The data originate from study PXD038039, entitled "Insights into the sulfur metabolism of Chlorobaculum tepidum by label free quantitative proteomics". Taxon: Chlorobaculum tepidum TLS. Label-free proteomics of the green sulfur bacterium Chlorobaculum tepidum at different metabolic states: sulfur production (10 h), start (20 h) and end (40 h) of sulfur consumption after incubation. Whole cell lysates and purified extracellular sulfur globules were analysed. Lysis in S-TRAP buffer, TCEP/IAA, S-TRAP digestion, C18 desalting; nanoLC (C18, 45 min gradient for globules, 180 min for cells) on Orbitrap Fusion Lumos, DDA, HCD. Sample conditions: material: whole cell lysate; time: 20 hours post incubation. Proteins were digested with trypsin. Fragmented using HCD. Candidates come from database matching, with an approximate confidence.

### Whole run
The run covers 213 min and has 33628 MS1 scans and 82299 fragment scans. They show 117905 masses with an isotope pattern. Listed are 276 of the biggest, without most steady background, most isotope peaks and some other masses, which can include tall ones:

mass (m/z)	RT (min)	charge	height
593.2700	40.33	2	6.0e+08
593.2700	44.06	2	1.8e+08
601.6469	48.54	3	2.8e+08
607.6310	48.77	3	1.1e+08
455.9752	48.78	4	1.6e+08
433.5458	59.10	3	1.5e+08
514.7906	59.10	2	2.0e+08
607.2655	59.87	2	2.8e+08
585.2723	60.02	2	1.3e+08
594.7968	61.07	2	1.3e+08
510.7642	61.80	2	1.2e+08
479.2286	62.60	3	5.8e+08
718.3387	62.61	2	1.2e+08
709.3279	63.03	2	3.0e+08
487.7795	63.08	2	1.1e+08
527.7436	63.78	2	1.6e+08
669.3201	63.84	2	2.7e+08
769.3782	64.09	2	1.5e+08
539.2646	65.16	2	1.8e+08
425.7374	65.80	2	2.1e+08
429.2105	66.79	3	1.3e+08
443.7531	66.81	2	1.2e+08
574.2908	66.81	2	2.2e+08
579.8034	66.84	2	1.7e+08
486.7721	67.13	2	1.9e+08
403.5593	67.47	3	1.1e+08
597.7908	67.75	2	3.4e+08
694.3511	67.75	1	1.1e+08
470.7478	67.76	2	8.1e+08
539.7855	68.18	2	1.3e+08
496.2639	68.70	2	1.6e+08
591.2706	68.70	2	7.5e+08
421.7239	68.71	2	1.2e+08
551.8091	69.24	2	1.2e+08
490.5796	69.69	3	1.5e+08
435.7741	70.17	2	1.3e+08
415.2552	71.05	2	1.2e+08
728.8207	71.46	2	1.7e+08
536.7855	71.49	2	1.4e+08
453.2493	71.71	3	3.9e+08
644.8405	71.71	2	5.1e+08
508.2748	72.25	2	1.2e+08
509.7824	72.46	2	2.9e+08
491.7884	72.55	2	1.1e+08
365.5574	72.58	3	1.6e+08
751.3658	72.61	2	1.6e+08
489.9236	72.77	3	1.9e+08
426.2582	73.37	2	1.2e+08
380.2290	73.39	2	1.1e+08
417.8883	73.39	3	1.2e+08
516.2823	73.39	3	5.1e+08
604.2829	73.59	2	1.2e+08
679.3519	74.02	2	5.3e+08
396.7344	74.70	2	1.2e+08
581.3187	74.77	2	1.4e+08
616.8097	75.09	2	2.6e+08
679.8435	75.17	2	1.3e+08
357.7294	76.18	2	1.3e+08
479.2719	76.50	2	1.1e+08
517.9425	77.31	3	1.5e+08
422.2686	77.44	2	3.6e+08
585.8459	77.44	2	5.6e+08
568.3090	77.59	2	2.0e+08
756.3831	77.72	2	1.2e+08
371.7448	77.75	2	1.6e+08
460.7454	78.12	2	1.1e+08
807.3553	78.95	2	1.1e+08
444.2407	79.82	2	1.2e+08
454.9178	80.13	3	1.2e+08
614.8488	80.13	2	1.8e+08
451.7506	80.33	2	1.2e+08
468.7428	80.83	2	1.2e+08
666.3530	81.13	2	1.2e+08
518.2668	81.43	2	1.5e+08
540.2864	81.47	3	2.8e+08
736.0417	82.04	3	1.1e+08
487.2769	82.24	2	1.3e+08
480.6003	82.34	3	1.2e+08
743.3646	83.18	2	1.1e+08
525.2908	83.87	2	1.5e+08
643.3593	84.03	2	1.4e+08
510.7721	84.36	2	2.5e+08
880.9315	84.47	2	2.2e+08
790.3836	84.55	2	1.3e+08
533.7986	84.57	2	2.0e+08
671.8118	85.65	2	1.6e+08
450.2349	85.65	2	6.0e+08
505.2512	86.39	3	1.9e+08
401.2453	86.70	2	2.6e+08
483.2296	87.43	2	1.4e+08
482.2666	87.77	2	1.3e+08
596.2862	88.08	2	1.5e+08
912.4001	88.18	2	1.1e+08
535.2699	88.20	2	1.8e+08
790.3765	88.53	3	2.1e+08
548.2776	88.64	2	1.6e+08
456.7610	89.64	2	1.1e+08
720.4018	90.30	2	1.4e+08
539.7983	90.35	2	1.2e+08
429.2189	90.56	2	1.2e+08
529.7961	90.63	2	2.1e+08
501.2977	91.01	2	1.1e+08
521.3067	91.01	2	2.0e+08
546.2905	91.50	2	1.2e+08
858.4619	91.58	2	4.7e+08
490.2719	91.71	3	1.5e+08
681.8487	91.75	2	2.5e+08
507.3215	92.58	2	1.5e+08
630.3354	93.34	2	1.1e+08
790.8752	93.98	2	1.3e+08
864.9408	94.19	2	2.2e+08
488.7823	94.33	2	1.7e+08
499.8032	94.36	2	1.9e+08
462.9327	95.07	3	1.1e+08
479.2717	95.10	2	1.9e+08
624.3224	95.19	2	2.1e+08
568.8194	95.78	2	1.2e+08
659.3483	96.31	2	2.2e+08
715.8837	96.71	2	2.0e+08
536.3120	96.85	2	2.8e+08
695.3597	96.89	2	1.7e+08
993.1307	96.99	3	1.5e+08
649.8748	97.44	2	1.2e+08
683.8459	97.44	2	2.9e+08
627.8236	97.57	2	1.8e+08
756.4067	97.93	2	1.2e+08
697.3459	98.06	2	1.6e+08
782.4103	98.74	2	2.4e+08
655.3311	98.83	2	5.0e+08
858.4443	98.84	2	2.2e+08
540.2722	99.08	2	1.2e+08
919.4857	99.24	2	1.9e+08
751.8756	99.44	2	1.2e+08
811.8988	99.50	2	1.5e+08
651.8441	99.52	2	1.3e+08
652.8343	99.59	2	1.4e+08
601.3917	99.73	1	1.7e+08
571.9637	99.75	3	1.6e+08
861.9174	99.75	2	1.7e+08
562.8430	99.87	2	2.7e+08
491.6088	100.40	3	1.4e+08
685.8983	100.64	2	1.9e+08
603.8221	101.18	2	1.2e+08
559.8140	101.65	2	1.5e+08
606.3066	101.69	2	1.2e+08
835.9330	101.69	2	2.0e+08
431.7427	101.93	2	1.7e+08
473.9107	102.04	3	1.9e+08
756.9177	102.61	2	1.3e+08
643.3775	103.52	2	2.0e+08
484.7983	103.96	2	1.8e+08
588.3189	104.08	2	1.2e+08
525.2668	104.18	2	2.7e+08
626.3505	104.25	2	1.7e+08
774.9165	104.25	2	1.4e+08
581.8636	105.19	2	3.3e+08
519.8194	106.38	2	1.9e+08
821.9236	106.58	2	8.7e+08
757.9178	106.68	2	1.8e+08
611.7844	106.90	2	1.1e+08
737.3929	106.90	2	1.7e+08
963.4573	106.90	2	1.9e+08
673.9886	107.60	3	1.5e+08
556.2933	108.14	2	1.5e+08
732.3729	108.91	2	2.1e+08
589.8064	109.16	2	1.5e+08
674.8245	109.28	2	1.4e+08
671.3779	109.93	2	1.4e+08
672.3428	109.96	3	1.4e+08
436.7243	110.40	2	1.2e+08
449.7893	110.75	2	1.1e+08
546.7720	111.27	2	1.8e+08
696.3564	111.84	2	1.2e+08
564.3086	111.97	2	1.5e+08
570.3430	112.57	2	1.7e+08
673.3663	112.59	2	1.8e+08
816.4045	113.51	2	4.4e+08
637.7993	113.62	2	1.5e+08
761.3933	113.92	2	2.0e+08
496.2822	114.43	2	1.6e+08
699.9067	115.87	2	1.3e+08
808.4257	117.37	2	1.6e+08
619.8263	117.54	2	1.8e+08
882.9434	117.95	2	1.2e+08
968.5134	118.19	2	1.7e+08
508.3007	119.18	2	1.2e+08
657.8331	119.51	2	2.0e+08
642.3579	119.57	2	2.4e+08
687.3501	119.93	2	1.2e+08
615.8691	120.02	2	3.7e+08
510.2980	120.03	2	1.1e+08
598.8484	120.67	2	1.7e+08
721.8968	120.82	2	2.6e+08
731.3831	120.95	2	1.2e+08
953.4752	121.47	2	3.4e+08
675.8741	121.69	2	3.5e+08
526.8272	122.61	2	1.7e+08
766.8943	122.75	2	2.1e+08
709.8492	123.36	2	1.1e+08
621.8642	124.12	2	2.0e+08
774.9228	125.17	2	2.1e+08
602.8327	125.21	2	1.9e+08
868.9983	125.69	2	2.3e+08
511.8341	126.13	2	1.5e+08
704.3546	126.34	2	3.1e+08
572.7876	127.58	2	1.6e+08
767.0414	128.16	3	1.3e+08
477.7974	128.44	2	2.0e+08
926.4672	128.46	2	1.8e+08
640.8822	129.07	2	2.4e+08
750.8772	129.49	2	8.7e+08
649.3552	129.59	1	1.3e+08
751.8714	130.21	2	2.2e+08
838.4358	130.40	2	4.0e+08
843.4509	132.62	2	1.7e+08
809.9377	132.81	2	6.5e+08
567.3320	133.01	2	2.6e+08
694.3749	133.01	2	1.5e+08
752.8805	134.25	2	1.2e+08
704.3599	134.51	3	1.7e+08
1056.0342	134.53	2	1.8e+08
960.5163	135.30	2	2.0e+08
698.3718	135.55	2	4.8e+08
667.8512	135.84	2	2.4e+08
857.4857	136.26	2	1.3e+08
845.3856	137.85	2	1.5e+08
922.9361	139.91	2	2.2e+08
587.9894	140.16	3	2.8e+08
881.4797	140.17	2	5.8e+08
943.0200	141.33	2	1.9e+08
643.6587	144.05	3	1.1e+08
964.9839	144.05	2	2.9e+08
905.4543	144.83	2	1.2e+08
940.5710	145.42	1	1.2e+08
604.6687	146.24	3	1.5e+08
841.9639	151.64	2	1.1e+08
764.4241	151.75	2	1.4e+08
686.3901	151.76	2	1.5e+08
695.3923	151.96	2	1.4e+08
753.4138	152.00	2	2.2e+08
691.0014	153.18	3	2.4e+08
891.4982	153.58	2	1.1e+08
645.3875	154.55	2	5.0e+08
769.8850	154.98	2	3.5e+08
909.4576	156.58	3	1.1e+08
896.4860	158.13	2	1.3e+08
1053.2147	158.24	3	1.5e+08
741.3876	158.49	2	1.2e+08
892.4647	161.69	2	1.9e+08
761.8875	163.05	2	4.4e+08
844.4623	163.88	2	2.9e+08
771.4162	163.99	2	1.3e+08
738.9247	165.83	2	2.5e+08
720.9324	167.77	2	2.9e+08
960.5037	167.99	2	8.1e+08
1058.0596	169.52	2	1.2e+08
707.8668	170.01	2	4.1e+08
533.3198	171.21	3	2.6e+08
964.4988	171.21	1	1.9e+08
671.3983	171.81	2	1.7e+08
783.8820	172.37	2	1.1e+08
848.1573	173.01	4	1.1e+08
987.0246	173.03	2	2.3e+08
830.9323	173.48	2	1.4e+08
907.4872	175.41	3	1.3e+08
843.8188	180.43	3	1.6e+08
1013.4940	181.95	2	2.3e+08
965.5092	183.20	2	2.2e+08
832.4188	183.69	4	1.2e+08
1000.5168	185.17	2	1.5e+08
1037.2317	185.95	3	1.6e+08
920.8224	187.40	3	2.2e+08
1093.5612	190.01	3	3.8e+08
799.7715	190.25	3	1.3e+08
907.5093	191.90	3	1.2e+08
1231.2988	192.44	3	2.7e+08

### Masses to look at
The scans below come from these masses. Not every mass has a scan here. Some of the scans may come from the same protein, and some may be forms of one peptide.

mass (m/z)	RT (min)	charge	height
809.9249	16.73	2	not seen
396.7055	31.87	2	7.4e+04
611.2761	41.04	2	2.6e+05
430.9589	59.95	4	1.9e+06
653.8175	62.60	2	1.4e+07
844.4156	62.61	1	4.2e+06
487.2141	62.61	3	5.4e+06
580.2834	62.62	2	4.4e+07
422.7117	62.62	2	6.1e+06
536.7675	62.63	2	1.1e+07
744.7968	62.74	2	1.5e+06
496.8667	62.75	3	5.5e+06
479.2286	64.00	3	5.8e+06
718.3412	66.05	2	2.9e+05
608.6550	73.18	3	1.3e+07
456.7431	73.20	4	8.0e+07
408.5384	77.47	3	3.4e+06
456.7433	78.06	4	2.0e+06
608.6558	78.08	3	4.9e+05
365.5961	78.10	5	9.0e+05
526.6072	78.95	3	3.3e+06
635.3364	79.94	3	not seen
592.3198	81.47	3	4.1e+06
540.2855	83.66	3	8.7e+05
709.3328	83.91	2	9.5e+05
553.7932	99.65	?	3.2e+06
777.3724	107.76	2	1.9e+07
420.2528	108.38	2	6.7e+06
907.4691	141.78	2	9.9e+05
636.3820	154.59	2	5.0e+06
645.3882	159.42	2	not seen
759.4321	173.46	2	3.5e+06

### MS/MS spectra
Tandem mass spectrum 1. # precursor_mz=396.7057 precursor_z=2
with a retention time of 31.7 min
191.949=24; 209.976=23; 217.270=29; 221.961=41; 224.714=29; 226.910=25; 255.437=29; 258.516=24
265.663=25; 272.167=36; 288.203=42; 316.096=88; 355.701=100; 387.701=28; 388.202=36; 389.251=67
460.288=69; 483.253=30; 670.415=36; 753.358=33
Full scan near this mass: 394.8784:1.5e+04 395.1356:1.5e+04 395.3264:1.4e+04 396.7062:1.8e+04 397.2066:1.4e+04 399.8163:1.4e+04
ID: QGM[+15.9949]ATLR 99%
Protein: Elongation factor Tu (tuf, Q8KAH0)
Peak assignments:
288.203 → y2
389.251 → y3
460.288 → y4
316.096 → b3-NH3
387.701 → precursor-H2O^2

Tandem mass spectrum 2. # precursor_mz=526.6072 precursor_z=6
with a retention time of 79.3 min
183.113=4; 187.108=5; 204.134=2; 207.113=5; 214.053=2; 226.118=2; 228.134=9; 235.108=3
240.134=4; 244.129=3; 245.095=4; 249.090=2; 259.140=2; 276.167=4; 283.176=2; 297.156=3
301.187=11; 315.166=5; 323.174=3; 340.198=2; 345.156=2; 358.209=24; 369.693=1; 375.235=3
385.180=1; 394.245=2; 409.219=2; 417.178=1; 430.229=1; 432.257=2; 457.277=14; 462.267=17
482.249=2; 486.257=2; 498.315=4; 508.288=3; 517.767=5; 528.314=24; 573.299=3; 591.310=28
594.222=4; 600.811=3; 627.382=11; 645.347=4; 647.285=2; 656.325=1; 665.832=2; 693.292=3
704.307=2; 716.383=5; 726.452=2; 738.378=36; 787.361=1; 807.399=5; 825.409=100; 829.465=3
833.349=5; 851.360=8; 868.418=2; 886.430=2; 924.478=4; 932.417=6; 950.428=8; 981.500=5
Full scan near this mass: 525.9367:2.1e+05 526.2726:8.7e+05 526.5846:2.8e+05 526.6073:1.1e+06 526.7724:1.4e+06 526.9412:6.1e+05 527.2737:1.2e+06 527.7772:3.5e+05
ID: not identified

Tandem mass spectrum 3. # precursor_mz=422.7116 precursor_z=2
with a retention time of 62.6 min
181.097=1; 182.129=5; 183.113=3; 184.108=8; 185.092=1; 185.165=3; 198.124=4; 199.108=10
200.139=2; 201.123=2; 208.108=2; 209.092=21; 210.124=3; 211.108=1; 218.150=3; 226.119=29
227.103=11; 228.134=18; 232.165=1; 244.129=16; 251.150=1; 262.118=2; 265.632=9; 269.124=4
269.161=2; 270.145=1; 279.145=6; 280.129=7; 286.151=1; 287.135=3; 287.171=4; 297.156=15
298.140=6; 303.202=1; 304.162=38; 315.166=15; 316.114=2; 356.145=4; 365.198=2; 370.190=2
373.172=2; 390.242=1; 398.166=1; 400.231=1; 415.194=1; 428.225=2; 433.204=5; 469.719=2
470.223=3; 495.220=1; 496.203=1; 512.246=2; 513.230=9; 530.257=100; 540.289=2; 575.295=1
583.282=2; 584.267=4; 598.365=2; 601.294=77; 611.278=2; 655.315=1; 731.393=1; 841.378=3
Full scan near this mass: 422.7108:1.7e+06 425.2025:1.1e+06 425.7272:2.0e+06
ID: DKAPEER 99%
Protein: Elongation factor Tu (tuf, Q8KAH0)
Peak assignments:
304.162 → y2
433.204 → y3
530.257 → y4
265.632 → y4^2
601.294 → y5
365.198 → y6^2
244.129 → b2
315.166 → b3
286.151 → y2-H2O
287.135 → y2-NH3
415.194 → y3-H2O
512.246 → y4-H2O
513.230 → y4-NH3
583.282 → y5-H2O
584.267 → y5-NH3
226.119 → b2-H2O
227.103 → b2-NH3
297.156 → b3-H2O
298.140 → b3-NH3
287.171 → a3
200.139 → internal-KA
356.145 → internal-PEE

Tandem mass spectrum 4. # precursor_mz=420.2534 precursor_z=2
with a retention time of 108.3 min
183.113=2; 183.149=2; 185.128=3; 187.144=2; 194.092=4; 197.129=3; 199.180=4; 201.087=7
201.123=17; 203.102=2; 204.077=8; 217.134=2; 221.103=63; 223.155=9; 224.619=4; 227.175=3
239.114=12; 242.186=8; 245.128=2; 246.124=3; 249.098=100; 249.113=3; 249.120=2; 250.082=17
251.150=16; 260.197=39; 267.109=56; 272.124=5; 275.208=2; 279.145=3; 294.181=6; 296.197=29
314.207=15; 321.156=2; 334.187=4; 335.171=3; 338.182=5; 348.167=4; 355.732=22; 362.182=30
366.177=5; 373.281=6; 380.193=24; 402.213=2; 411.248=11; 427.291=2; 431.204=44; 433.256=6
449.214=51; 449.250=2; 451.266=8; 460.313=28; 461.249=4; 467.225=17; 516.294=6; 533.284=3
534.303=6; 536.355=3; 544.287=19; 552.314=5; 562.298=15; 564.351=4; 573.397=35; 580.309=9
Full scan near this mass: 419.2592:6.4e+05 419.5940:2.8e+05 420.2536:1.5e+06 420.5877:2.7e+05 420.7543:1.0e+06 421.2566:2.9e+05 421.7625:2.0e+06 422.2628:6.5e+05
ID: IHSEILK 90%
Protein: Glycogen phosphorylase, muscle form (PYGM, P00489, Oryctolagus cuniculus), a common contaminant
Peak assignments:
260.197 → y2
373.281 → y3
251.150 → b2
338.182 → b3
467.225 → b4
580.309 → b5
242.186 → y2-H2O
449.214 → b4-H2O
562.298 → b5-H2O
223.155 → a2
552.314 → a5
411.248 → precursor-H2O^2

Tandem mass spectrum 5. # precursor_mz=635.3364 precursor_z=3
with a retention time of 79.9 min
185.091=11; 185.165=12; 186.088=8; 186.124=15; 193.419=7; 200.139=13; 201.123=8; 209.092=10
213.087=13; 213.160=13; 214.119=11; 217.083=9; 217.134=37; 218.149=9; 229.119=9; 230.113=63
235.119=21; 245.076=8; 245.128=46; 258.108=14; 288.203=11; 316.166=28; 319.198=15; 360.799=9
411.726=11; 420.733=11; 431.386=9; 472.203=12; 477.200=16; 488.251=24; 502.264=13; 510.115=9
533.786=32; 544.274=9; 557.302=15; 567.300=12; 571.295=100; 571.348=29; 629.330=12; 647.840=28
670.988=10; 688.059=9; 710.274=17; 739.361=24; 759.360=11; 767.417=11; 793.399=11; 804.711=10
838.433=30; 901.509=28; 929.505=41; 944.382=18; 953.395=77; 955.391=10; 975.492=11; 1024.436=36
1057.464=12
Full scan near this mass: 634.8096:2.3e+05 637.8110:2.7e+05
ID: ERGITISTAHVEYQTAK 90%
Protein: Elongation factor Tu (tuf, Q8KAH0)
Peak assignments:
218.149 → y2
319.198 → y3
739.361 → y6
838.433 → y7
975.492 → y8
488.251 → y8^2
557.302 → b5
929.505 → b9
533.786 → b10^2
647.840 → b12^2
793.399 → b14^2
200.139 → y2-H2O
201.123 → y2-NH3
420.733 → b8-H2O^2
901.509 → a9
629.330 → precursor-H2O^3

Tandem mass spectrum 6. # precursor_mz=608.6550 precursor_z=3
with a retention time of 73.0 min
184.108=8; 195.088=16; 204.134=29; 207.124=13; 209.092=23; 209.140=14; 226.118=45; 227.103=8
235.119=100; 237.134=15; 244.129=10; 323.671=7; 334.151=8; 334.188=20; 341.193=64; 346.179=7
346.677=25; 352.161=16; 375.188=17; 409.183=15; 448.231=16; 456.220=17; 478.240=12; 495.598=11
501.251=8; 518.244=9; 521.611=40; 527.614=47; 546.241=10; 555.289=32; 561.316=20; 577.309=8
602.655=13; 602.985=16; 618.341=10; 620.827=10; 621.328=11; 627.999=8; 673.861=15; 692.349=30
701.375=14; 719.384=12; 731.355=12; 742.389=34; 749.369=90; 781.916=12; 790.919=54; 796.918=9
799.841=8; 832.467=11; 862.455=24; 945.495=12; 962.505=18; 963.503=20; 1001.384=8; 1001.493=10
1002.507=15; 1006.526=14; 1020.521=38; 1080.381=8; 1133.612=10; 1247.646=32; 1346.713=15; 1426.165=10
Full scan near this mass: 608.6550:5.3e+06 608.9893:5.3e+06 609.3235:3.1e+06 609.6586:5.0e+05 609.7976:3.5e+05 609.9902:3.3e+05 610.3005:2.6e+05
ID: DKPHVNIGTIGHVDHGK 99%
Protein: Elongation factor Tu (tuf, Q8KAH0)
Peak assignments:
204.134 → y2
341.193 → y3
456.220 → y4
555.289 → y5
692.349 → y6
346.677 → y6^2
749.369 → y7
375.188 → y7^2
862.455 → y8
963.503 → y9
1020.521 → y10
1133.612 → y11
1247.646 → y12
1346.713 → y13
673.861 → y13^2
790.919 → y15^2
527.614 → y15^3
244.129 → b2
478.240 → b4
577.309 → b5
346.179 → b6^2
962.505 → b9
742.389 → b14^2
731.355 → y7-H2O
1002.507 → y10-H2O
781.916 → y15-H2O^2
226.118 → b2-H2O
227.103 → b2-NH3
602.655 → precursor-H2O^3
602.985 → precursor-NH3^3
195.088 → internal-GH
207.124 → internal-PH-CO
209.140 → internal-HV-CO
235.119 → internal-PH
237.134 → internal-HV
334.188 → internal-PHV
352.161 → internal-HVD
409.183 → internal-GHVD
448.231 → internal-PHVN
561.316 → internal-PHVNI

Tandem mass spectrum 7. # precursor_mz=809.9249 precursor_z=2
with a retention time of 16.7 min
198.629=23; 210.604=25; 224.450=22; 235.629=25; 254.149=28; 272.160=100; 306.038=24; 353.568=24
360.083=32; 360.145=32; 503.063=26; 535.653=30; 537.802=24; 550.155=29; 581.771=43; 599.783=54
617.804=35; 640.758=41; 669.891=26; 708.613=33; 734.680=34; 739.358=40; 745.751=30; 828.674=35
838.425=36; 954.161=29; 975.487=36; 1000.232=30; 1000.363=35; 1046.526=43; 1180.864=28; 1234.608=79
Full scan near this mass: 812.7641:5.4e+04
Compared with scan 5, this peptide measures about 285.15 Da lighter. Recurring here: that scan's y6, y7 and y8.
ID: GITISTAHVEYQTAK 90%
Protein: Elongation factor Tu (tuf, Q8KAH0)
Peak assignments:
739.358 → y6
838.425 → y7
975.487 → y8
1046.526 → y9
1234.608 → y11
617.804 → y11^2
272.160 → b3
254.149 → b3-H2O

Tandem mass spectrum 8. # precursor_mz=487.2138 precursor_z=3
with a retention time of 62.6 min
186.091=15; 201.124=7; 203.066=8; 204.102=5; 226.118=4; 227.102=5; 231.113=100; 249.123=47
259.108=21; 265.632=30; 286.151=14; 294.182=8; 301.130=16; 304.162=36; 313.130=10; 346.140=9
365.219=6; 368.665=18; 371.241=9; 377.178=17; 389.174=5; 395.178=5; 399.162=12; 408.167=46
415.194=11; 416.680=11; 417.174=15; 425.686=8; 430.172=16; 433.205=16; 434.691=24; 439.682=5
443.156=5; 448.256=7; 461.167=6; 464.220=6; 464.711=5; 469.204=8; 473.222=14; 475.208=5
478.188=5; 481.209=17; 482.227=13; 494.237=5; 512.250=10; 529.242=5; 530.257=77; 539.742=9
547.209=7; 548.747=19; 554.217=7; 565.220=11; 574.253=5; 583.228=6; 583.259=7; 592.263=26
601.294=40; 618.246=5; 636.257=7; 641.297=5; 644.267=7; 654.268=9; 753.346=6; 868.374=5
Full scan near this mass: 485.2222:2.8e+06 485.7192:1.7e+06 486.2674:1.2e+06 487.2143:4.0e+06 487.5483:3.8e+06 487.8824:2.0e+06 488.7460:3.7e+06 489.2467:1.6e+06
ID: unidentified

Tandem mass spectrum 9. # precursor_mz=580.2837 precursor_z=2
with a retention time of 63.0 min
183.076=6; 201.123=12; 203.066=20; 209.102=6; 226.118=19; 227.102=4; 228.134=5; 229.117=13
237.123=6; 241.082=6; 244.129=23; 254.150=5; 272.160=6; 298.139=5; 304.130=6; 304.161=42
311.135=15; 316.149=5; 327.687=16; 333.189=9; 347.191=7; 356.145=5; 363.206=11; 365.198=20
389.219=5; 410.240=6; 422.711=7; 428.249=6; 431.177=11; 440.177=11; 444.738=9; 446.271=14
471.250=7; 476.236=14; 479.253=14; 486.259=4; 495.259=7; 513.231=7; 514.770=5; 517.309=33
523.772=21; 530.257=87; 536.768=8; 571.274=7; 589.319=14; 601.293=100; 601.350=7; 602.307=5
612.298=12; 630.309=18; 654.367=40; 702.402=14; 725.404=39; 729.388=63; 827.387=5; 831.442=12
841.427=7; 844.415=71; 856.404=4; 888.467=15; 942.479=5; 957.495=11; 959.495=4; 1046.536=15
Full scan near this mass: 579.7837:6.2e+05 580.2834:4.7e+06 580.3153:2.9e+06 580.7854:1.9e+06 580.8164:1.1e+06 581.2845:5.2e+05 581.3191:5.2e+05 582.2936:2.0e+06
Compared with scan 3, this peptide measures about 315.14 Da heavier. The two peak together, so the shorter may have broken off the longer in the ion source. Recurring here: scan 3's y2, y4, y5 and y6^2. Moved by the same mass: that scan's b3 to 630.309 (b6 here).
ID: SDIDKAPEER 99%
Protein: Elongation factor Tu (tuf, Q8KAH0)
Peak assignments:
304.161 → y2
530.257 → y4
601.293 → y5
729.388 → y6
365.198 → y6^2
844.415 → y7
422.711 → y7^2
957.495 → y8
479.253 → y8^2
536.768 → y9^2
203.066 → b2
316.149 → b3
431.177 → b4
630.309 → b6
856.404 → b8
513.231 → y4-NH3
827.387 → y7-NH3
298.139 → b3-H2O
612.298 → b6-H2O
571.274 → precursor-H2O^2
201.123 → internal-DI-CO
227.102 → internal-PE
229.117 → internal-DI
244.129 → internal-DK
356.145 → internal-PEE
428.249 → internal-IDKA

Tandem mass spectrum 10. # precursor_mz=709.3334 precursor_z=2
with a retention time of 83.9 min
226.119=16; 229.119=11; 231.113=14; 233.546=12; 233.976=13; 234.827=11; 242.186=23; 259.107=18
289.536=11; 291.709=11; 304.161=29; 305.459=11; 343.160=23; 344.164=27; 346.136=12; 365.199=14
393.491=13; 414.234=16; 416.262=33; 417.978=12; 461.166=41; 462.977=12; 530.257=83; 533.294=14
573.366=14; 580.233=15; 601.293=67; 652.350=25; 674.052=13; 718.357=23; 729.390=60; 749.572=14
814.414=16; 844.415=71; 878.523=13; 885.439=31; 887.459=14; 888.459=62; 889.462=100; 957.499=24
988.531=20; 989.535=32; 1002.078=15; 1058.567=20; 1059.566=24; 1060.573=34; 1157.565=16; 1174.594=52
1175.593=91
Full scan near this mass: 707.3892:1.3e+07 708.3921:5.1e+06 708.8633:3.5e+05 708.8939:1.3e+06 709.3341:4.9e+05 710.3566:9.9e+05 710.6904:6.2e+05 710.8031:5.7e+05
Compared with scan 9, this peptide measures about 258.10 Da heavier. Shared peaks include scan 9's y2, y4, y5, y6, y6^2, y7 and y8. Moved by the same mass: that scan's b2 to 461.166 (b4 here).
ID: [-18.0106]-EFSDIDKAPEER 70%
Protein: Elongation factor Tu (tuf, Q8KAH0), if the peptide is right
Peak assignments:
304.161 → y2
530.257 → y4
601.293 → y5
729.390 → y6
365.199 → y6^2
844.415 → y7
957.499 → y8
259.107 → b2
346.136 → b3
461.166 → b4
231.113 → a2

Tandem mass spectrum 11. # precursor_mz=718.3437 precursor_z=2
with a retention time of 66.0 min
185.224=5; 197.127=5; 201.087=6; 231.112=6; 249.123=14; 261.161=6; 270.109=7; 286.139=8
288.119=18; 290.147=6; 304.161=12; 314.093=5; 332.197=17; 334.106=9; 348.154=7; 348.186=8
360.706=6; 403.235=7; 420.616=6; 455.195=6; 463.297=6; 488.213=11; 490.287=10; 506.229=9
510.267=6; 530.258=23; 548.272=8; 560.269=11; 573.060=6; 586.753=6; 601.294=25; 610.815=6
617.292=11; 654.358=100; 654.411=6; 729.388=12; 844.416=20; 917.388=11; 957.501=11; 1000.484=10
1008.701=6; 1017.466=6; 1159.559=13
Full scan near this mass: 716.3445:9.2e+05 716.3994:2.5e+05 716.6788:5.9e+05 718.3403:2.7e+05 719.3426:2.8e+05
Against scan 9, this peptide measures about 276.12 Da heavier. Recurring here: that scan's y2, y4, y5, y6, y7 and y8.
ID: EFSDIDKAPEER 90%
Protein: Elongation factor Tu (tuf, Q8KAH0)
Peak assignments:
304.161 → y2
530.258 → y4
601.294 → y5
729.388 → y6
844.416 → y7
957.501 → y8
1159.559 → y10
249.123 → a2

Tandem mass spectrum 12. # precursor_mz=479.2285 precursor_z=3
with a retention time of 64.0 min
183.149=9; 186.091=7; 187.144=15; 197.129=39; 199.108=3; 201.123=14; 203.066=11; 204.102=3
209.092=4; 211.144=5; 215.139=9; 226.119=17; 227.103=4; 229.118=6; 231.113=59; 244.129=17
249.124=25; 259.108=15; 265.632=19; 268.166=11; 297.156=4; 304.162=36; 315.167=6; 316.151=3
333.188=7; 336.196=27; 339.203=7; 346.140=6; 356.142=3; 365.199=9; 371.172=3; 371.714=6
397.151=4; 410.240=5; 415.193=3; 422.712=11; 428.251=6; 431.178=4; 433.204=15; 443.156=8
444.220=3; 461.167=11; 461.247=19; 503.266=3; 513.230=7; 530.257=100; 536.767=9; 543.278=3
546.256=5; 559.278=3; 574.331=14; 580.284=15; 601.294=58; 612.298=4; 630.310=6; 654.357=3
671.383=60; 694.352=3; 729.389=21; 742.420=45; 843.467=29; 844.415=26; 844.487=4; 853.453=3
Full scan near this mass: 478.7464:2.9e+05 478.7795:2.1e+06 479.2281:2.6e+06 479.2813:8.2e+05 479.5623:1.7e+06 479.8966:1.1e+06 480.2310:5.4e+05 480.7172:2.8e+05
Same neutral mass as scan 11, at another charge, but 2 min earlier. The peaks in common include scan 11's y2, y4, y5, y6 and y7.
ID: EFSDIDKAPEER 99%
Protein: Elongation factor Tu (tuf, Q8KAH0)
Peak assignments:
304.162 → y2
433.204 → y3
530.257 → y4
265.632 → y4^2
601.294 → y5
729.389 → y6
365.199 → y6^2
844.415 → y7
422.712 → y7^2
536.767 → y9^2
580.284 → y10^2
415.193 → y3-H2O
513.230 → y4-NH3
259.108 → b2-H2O
346.140 → b3-H2O
461.167 → b4-H2O
249.124 → a2
199.108 → internal-PE-CO
201.123 → internal-DI-CO
203.066 → internal-SD
209.092 → internal-PE-H2O
227.103 → internal-PE
229.118 → internal-DI
244.129 → internal-DK
315.167 → internal-DKA
316.151 → internal-SDI
428.251 → internal-IDKA
431.178 → internal-SDID
Probably co-isolated: ITAPLQASR (2+), giving b2 215.139, y3 333.188, y4 461.247, y5 574.331, y6 671.383, y7 742.420, y8 843.467

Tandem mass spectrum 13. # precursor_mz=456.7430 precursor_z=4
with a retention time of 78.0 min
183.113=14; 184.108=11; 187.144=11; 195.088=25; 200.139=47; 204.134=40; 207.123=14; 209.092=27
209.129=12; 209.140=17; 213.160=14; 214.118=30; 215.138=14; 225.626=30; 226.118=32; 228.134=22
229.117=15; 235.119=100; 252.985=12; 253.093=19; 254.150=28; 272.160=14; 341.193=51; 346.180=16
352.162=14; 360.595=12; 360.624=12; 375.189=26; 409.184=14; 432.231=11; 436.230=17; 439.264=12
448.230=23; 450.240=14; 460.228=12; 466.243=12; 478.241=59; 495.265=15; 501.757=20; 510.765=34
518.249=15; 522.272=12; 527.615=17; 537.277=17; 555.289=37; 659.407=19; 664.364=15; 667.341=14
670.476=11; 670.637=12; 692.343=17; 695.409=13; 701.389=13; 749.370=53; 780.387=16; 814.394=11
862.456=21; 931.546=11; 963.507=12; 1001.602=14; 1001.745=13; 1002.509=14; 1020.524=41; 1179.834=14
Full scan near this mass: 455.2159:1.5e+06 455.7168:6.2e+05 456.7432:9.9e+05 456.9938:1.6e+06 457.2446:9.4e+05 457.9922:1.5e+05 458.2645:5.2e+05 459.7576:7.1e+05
Same neutral mass as scan 6, at another charge, but 5 min later. Shared peaks include that scan's y5, y6, y7, y7^2, y8, y9, y10 and y15^3.
ID: DKPHVNIGTIGHVDHGK 99%
Protein: Elongation factor Tu (tuf, Q8KAH0)
Peak assignments:
204.134 → y2
341.193 → y3
555.289 → y5
692.343 → y6
749.370 → y7
375.189 → y7^2
862.456 → y8
963.507 → y9
1020.524 → y10
510.765 → y10^2
527.615 → y15^3
478.241 → b4
346.180 → b6^2
495.265 → b14^3
537.277 → y5-H2O
1002.509 → y10-H2O
501.757 → y10-H2O^2
226.118 → b2-H2O
460.228 → b4-H2O
254.150 → internal-IGT-H2O
272.160 → internal-IGT
352.162 → internal-HVD
409.184 → internal-GHVD
448.230 → internal-PHVN

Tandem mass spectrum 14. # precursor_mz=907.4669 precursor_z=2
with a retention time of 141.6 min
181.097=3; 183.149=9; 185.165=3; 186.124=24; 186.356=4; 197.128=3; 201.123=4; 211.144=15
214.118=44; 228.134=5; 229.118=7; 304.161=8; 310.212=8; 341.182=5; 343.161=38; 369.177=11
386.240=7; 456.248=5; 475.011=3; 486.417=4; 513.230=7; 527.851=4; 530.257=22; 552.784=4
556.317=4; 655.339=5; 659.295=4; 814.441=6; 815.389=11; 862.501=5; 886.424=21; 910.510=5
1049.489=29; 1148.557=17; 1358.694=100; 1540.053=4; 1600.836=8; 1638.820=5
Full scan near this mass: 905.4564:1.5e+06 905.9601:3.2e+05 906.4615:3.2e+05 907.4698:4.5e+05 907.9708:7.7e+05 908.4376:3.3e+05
ID: NVELPLVYAGVEPEER 99%
Protein: ABC transporter, ATP-binding protein (CT1349, Q8KCR4)
Peak assignments:
304.161 → y2
530.257 → y4
659.295 → y5
815.389 → y7
886.424 → y8
1049.489 → y9
1148.557 → y10
1358.694 → y12
214.118 → b2
343.161 → b3
456.248 → b4
513.230 → y4-NH3
910.510 → b8-H2O
186.124 → a2
183.149 → internal-LP-CO
201.123 → internal-VE-CO
211.144 → internal-LP
228.134 → internal-AGV
229.118 → internal-VE
310.212 → internal-PLV

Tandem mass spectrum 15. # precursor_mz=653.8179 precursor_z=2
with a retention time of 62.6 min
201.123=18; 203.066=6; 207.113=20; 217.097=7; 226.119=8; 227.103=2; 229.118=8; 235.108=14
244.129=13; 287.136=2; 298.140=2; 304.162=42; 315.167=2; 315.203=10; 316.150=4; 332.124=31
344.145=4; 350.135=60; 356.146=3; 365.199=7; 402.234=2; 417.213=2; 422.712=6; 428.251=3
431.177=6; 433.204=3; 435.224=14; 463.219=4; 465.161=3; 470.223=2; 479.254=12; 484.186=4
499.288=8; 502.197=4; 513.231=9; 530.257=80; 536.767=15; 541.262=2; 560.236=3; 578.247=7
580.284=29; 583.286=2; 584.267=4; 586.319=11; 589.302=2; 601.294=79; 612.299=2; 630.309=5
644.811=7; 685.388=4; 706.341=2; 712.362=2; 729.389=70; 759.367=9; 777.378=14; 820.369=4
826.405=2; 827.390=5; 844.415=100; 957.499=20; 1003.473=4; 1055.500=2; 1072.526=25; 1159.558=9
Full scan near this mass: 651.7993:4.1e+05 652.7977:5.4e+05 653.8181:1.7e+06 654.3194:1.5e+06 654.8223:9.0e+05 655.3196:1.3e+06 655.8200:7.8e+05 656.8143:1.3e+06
Compared with scan 12, the neutral mass is about 129.04 Da lighter. Recurring here: scan 12's y4, y5, y6, y6^2, y7, y7^2, y9^2 and y10^2.
ID: FSDIDKAPEER 99%
Protein: Elongation factor Tu (tuf, Q8KAH0)
Peak assignments:
304.162 → y2
433.204 → y3
530.257 → y4
601.294 → y5
729.389 → y6
365.199 → y6^2
844.415 → y7
422.712 → y7^2
957.499 → y8
479.254 → y8^2
1072.526 → y9
536.767 → y9^2
1159.558 → y10
580.284 → y10^2
235.108 → b2
350.135 → b3
463.219 → b4
578.247 → b5
706.341 → b6
777.378 → b7
1003.473 → b9
287.136 → y2-NH3
513.231 → y4-NH3
583.286 → y5-H2O
584.267 → y5-NH3
712.362 → y6-NH3
826.405 → y7-H2O
827.390 → y7-NH3
1055.500 → y9-NH3
217.097 → b2-H2O
332.124 → b3-H2O
560.236 → b5-H2O
759.367 → b7-H2O
207.113 → a2
435.224 → a4
644.811 → precursor-H2O^2
201.123 → internal-DI-CO
203.066 → internal-SD
227.103 → internal-PE
229.118 → internal-DI
244.129 → internal-DK
298.140 → internal-APE
315.167 → internal-DKA
316.150 → internal-SDI
344.145 → internal-DID
356.146 → internal-PEE
428.251 → internal-IDKA
431.177 → internal-SDID

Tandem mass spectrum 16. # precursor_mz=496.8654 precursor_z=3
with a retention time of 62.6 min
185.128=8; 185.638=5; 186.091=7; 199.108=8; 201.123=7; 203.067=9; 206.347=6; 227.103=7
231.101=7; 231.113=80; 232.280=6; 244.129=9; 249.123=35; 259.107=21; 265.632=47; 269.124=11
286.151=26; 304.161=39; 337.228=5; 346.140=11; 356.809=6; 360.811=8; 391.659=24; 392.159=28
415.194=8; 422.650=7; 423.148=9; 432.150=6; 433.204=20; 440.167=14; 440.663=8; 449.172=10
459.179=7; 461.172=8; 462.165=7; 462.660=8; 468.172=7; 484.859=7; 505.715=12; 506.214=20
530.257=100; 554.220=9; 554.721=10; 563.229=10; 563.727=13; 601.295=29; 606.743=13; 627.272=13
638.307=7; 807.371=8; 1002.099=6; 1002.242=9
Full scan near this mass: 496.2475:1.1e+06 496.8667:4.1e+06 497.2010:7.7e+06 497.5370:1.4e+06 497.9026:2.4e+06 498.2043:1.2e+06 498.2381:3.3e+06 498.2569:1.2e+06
Relative to scan 11, the neutral mass is about 52.90 Da heavier. Recurring here: scan 11's y2, y4 and y5.
ID: EFSDIDKAPEER + an iron(III) ion in place of three protons (+52.911 Da) (site open) 90%
Protein: Elongation factor Tu (tuf, Q8KAH0)
Peak assignments:
304.161 → y2
433.204 → y3
530.257 → y4
265.632 → y4^2
601.295 → y5
449.172 → y7^2
505.715 → y8^2
563.229 → y9^2
606.743 → y10^2
286.151 → y2-H2O
415.194 → y3-H2O
440.167 → y7-H2O^2
554.220 → y9-H2O^2
259.107 → b2-H2O
346.140 → b3-H2O
461.172 → b4-H2O
249.123 → a2
199.108 → internal-PE-CO
203.067 → internal-SD
227.103 → internal-PE
554.721 → y9-H2O^2 isotope
563.727 → y9^2 isotope

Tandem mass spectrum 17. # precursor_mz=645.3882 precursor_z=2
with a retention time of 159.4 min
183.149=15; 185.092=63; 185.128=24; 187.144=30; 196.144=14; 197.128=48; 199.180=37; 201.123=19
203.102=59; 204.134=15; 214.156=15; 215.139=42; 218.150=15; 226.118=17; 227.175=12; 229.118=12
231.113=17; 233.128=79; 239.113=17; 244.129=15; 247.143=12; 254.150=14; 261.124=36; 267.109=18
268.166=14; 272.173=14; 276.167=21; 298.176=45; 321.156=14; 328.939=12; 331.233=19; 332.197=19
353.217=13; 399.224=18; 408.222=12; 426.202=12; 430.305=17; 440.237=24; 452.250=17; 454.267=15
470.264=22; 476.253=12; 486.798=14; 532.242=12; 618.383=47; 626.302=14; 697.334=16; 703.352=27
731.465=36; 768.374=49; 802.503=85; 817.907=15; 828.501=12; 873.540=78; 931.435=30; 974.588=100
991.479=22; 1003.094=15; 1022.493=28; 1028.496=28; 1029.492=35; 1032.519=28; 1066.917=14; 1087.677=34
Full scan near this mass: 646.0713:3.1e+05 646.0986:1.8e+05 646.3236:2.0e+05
ID: TTLTAAITSVLAK 99%
Protein: Elongation factor Tu (tuf, Q8KAH0)
Peak assignments:
218.150 → y2
331.233 → y3
430.305 → y4
618.383 → y6
731.465 → y7
802.503 → y8
873.540 → y9
974.588 → y10
1087.677 → y11
203.102 → b2
201.123 → y2-NH3
185.092 → b2-H2O
298.176 → b3-H2O
399.224 → b4-H2O
470.264 → b5-H2O
226.118 → internal-TAA-H2O
244.129 → internal-TAA

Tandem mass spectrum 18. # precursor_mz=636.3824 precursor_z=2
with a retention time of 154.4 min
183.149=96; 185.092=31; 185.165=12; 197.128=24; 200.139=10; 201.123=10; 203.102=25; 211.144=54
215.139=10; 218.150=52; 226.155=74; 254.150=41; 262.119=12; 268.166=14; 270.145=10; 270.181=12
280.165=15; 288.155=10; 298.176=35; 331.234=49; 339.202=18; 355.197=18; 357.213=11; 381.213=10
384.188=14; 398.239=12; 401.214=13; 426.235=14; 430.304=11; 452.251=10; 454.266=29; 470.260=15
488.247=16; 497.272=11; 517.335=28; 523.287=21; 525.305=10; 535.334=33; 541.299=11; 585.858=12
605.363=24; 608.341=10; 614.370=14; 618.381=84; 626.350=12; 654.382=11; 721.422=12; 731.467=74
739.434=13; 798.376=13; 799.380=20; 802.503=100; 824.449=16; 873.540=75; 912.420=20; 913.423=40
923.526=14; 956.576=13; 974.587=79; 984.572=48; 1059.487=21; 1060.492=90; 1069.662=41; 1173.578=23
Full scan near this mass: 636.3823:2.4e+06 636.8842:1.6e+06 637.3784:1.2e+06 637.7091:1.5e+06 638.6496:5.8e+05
ID: unassigned

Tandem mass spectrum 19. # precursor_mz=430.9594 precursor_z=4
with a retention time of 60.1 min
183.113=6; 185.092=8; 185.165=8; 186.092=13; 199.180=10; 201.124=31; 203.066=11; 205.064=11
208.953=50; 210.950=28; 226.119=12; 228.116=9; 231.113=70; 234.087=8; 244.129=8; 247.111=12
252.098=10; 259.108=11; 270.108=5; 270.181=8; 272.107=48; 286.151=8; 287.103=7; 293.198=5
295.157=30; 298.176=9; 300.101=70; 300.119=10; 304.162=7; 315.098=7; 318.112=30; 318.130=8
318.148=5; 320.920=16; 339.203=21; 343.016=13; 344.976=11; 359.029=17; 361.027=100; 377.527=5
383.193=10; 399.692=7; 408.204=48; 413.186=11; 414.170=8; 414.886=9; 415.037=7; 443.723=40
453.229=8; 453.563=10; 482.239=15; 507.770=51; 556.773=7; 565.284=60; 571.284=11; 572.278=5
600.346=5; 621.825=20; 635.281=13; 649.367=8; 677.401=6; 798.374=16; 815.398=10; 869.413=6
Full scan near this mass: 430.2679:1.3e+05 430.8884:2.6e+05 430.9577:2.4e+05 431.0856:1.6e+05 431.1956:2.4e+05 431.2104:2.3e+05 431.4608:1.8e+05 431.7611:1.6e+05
Compared with scan 12, this peptide measures about 285.14 Da heavier. Shared peaks include that scan's y2. Moved by the same mass, divided by the ion's charge: that scan's y4 to 815.398 (y6 here), y4^2 to 408.204 (y6^2 here), y6^2 to 507.770 (y8^2 here), y7^2 to 565.284 (y9^2 here).
ID: EFSDIDKAPEERER 99%
Protein: Elongation factor Tu (tuf, Q8KAH0)
Peak assignments:
304.162 → y2
295.157 → y4^2
815.398 → y6
408.204 → y6^2
443.723 → y7^2
507.770 → y8^2
565.284 → y9^2
621.825 → y10^2
414.886 → y10^3
453.229 → y11^3
482.239 → y12^3
286.151 → y2-H2O
572.278 → y4-NH3
798.374 → y6-NH3
399.692 → y6-NH3^2
869.413 → y7-NH3
556.773 → y9-NH3^2
259.108 → b2-H2O
453.563 → y11^3 isotope

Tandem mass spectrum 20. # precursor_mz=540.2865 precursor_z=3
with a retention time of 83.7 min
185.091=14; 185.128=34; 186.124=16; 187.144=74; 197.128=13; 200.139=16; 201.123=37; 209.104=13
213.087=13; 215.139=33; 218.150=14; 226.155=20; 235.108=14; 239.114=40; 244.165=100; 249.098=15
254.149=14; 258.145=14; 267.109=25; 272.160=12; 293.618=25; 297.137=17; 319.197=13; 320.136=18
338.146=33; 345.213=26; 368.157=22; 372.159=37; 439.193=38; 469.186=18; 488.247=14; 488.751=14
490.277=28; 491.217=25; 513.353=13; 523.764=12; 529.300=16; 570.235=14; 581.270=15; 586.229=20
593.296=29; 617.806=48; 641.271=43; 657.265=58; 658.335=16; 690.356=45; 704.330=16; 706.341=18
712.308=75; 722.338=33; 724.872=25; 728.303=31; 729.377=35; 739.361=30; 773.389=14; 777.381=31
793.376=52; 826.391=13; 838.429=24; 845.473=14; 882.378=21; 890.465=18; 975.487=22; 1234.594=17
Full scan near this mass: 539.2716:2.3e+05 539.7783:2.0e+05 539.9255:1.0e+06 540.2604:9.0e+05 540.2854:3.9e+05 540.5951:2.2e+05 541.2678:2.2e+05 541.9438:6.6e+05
The same neutral mass as scan 7, in a different charge state, but 67 min later. The peaks in common include scan 7's b3, y6, y7, y8, y11 and y11^2.
ID: GITISTAHVEYQTAK 99%
Protein: Elongation factor Tu (tuf, Q8KAH0)
Peak assignments:
218.150 → y2
319.197 → y3
739.361 → y6
838.429 → y7
975.487 → y8
488.247 → y8^2
523.764 → y9^2
1234.594 → y11
617.806 → y11^2
724.872 → y13^2
272.160 → b3
200.139 → y2-H2O
201.123 → y2-NH3
593.296 → y5-NH3
722.338 → y6-NH3
254.149 → b3-H2O
244.165 → a3
488.751 → y8^2 isotope
Probably co-isolated: THEAM[+15.9949]AALAETMTPK (3+), giving b2 239.114, y3 345.213, b3 368.157, b4 439.193, b5 586.229, b6 657.265, y6 706.341, b7 728.303, y7 777.381, y8 890.465

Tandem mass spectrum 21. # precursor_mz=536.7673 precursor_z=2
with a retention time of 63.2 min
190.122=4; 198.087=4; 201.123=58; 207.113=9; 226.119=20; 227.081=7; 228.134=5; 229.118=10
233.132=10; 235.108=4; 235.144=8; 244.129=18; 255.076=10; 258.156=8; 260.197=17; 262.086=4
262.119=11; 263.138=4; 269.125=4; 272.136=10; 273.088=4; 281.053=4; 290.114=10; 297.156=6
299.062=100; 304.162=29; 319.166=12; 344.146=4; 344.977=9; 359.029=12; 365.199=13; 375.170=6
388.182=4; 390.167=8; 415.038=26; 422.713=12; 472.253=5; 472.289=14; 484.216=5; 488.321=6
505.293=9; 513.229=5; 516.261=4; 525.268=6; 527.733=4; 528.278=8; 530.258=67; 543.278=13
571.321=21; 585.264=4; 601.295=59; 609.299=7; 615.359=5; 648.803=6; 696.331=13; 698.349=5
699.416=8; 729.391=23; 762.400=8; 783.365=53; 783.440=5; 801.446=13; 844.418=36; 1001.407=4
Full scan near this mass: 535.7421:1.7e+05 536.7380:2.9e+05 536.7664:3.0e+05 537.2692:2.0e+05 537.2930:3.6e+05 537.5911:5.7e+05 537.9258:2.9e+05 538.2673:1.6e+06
Against scan 9, this peptide measures about 87.03 Da lighter. The two peak together, so the shorter may have broken off the longer in the ion source. Shared peaks include scan 9's y2, y4, y5, y6, y6^2, y7 and y7^2. Shifted by that mass: that scan's b3 to 229.118 (b2 here), b4 to 344.146 (b3 here), b6 to 543.278 (b5 here).
ID: DIDKAPEER 99%
Protein: Elongation factor Tu (tuf, Q8KAH0)
Peak assignments:
304.162 → y2
530.258 → y4
601.295 → y5
729.391 → y6
365.199 → y6^2
844.418 → y7
422.713 → y7^2
229.118 → b2
344.146 → b3
543.278 → b5
513.229 → y4-NH3
525.268 → b5-H2O
263.138 → b5-H2O^2
201.123 → a2

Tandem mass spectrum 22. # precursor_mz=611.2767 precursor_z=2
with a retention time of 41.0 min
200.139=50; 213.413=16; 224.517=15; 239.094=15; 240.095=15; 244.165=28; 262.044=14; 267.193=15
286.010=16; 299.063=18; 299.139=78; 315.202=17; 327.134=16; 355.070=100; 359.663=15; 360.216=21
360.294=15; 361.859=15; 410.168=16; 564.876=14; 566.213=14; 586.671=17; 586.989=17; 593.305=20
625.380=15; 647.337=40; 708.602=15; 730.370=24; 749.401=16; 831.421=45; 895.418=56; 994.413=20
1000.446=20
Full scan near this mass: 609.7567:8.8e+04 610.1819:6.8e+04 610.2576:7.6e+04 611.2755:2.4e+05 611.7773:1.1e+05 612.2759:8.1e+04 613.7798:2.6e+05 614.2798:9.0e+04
ID: YYTM[+15.9949]GDQTVK 60%
Protein: ABC transporter, ATP-binding protein (CT1349, Q8KCR4), if the peptide is right
Peak assignments:
647.337 → y6
895.418 → y8
327.134 → b2
730.370 → y7-CH4SO
831.421 → y8-CH4SO
410.168 → b3-H2O
299.139 → a2

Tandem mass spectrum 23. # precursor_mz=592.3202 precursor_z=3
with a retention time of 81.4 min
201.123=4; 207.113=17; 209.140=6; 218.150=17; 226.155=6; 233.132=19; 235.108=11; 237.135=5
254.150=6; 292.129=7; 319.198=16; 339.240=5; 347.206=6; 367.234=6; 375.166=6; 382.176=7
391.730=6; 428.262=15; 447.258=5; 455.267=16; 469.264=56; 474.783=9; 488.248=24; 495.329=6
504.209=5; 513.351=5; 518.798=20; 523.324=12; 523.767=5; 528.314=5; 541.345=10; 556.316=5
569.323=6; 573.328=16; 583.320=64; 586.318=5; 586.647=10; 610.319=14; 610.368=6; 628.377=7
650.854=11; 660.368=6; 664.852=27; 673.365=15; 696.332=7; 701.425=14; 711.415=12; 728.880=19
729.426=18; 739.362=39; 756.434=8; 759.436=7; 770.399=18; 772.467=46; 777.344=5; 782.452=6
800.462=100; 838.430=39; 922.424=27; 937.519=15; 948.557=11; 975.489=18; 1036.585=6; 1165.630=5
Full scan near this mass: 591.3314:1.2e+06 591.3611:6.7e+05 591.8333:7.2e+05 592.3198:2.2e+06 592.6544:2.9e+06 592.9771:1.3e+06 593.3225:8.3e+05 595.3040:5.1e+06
Compared with scan 5, the neutral mass is about 129.05 Da lighter. The peaks in common include scan 5's y2, y3, y6, y7, y8 and y8^2. Moved by the same mass, divided by the ion's charge: scan 5's b5 to 428.262 (b4 here), b9 to 800.462 (b8 here), b10^2 to 469.264 (b9^2 here), b12^2 to 583.320 (b11^2 here), b14^2 to 728.880 (b13^2 here).
ID: RGITISTAHVEYQTAK 99%
Protein: Elongation factor Tu (tuf, Q8KAH0)
Peak assignments:
218.150 → y2
319.198 → y3
447.258 → y4
610.319 → y5
739.362 → y6
838.430 → y7
975.489 → y8
488.248 → y8^2
523.767 → y9^2
428.262 → b4
541.345 → b5
628.377 → b6
729.426 → b7
800.462 → b8
937.519 → b9
469.264 → b9^2
1036.585 → b10
518.798 → b10^2
1165.630 → b11
583.320 → b11^2
664.852 → b12^2
728.880 → b13^2
201.123 → y2-NH3
610.368 → b6-H2O
711.415 → b7-H2O
782.452 → b8-H2O
391.730 → b8-H2O^2
770.399 → b14-H2O^2
513.351 → a5
772.467 → a8
586.318 → precursor-H2O^3
586.647 → precursor-NH3^3
209.140 → internal-HV-CO
237.135 → internal-HV
292.129 → internal-YQ

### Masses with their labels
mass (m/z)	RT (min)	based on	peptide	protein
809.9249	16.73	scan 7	GITISTAHVEYQTAK	tuf
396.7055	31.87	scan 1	QGM[+15.9949]ATLR	tuf
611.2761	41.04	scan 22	YYTM[+15.9949]GDQTVK (uncertain)	ABC transporter, ATP-binding protein (Q8KCR4), if the peptide is right
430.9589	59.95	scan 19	EFSDIDKAPEERER	tuf
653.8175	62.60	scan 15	FSDIDKAPEER	tuf
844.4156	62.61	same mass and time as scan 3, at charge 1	DKAPEER	tuf
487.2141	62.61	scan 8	not assigned	-
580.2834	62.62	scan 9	SDIDKAPEER	tuf
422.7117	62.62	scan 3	DKAPEER	tuf
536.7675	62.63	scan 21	DIDKAPEER	tuf
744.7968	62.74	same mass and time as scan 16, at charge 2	EFSDIDKAPEER with an iron(III) ion in place of three protons (+52.911 Da); the site is not settled	tuf
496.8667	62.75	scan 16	EFSDIDKAPEER and an iron(III) ion in place of three protons (+52.911 Da), position not fixed by the fragments	tuf
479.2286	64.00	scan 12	EFSDIDKAPEER	tuf
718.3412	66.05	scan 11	EFSDIDKAPEER	tuf
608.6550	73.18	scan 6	DKPHVNIGTIGHVDHGK	tuf
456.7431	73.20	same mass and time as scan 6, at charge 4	DKPHVNIGTIGHVDHGK	tuf
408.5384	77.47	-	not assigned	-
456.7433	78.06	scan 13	DKPHVNIGTIGHVDHGK	tuf
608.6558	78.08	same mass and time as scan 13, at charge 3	DKPHVNIGTIGHVDHGK	tuf
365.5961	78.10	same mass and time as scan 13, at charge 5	DKPHVNIGTIGHVDHGK	tuf
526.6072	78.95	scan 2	not assigned	-
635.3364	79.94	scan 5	ERGITISTAHVEYQTAK	tuf
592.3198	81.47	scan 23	RGITISTAHVEYQTAK	tuf
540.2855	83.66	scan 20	GITISTAHVEYQTAK	tuf
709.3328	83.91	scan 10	[-18.0106]-EFSDIDKAPEER (uncertain)	tuf, if the peptide is right
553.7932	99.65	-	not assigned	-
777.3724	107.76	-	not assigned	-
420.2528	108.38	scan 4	IHSEILK	PYGM of Oryctolagus cuniculus, a contaminant
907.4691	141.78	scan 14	NVELPLVYAGVEPEER	ABC transporter, ATP-binding protein (Q8KCR4)
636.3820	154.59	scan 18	not assigned	-
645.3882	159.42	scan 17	TTLTAAITSVLAK	tuf
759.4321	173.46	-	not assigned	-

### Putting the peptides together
- Scans 1, 3, 5, 6, 7, 9, 11, 12, 13, 15, 16, 17, 19, 20, 21 and 23: 12 peptides of Elongation factor Tu (tuf, Q8KAH0). These scans cover residues 9-74 of its 393 residues. Scan 10 may belong here too.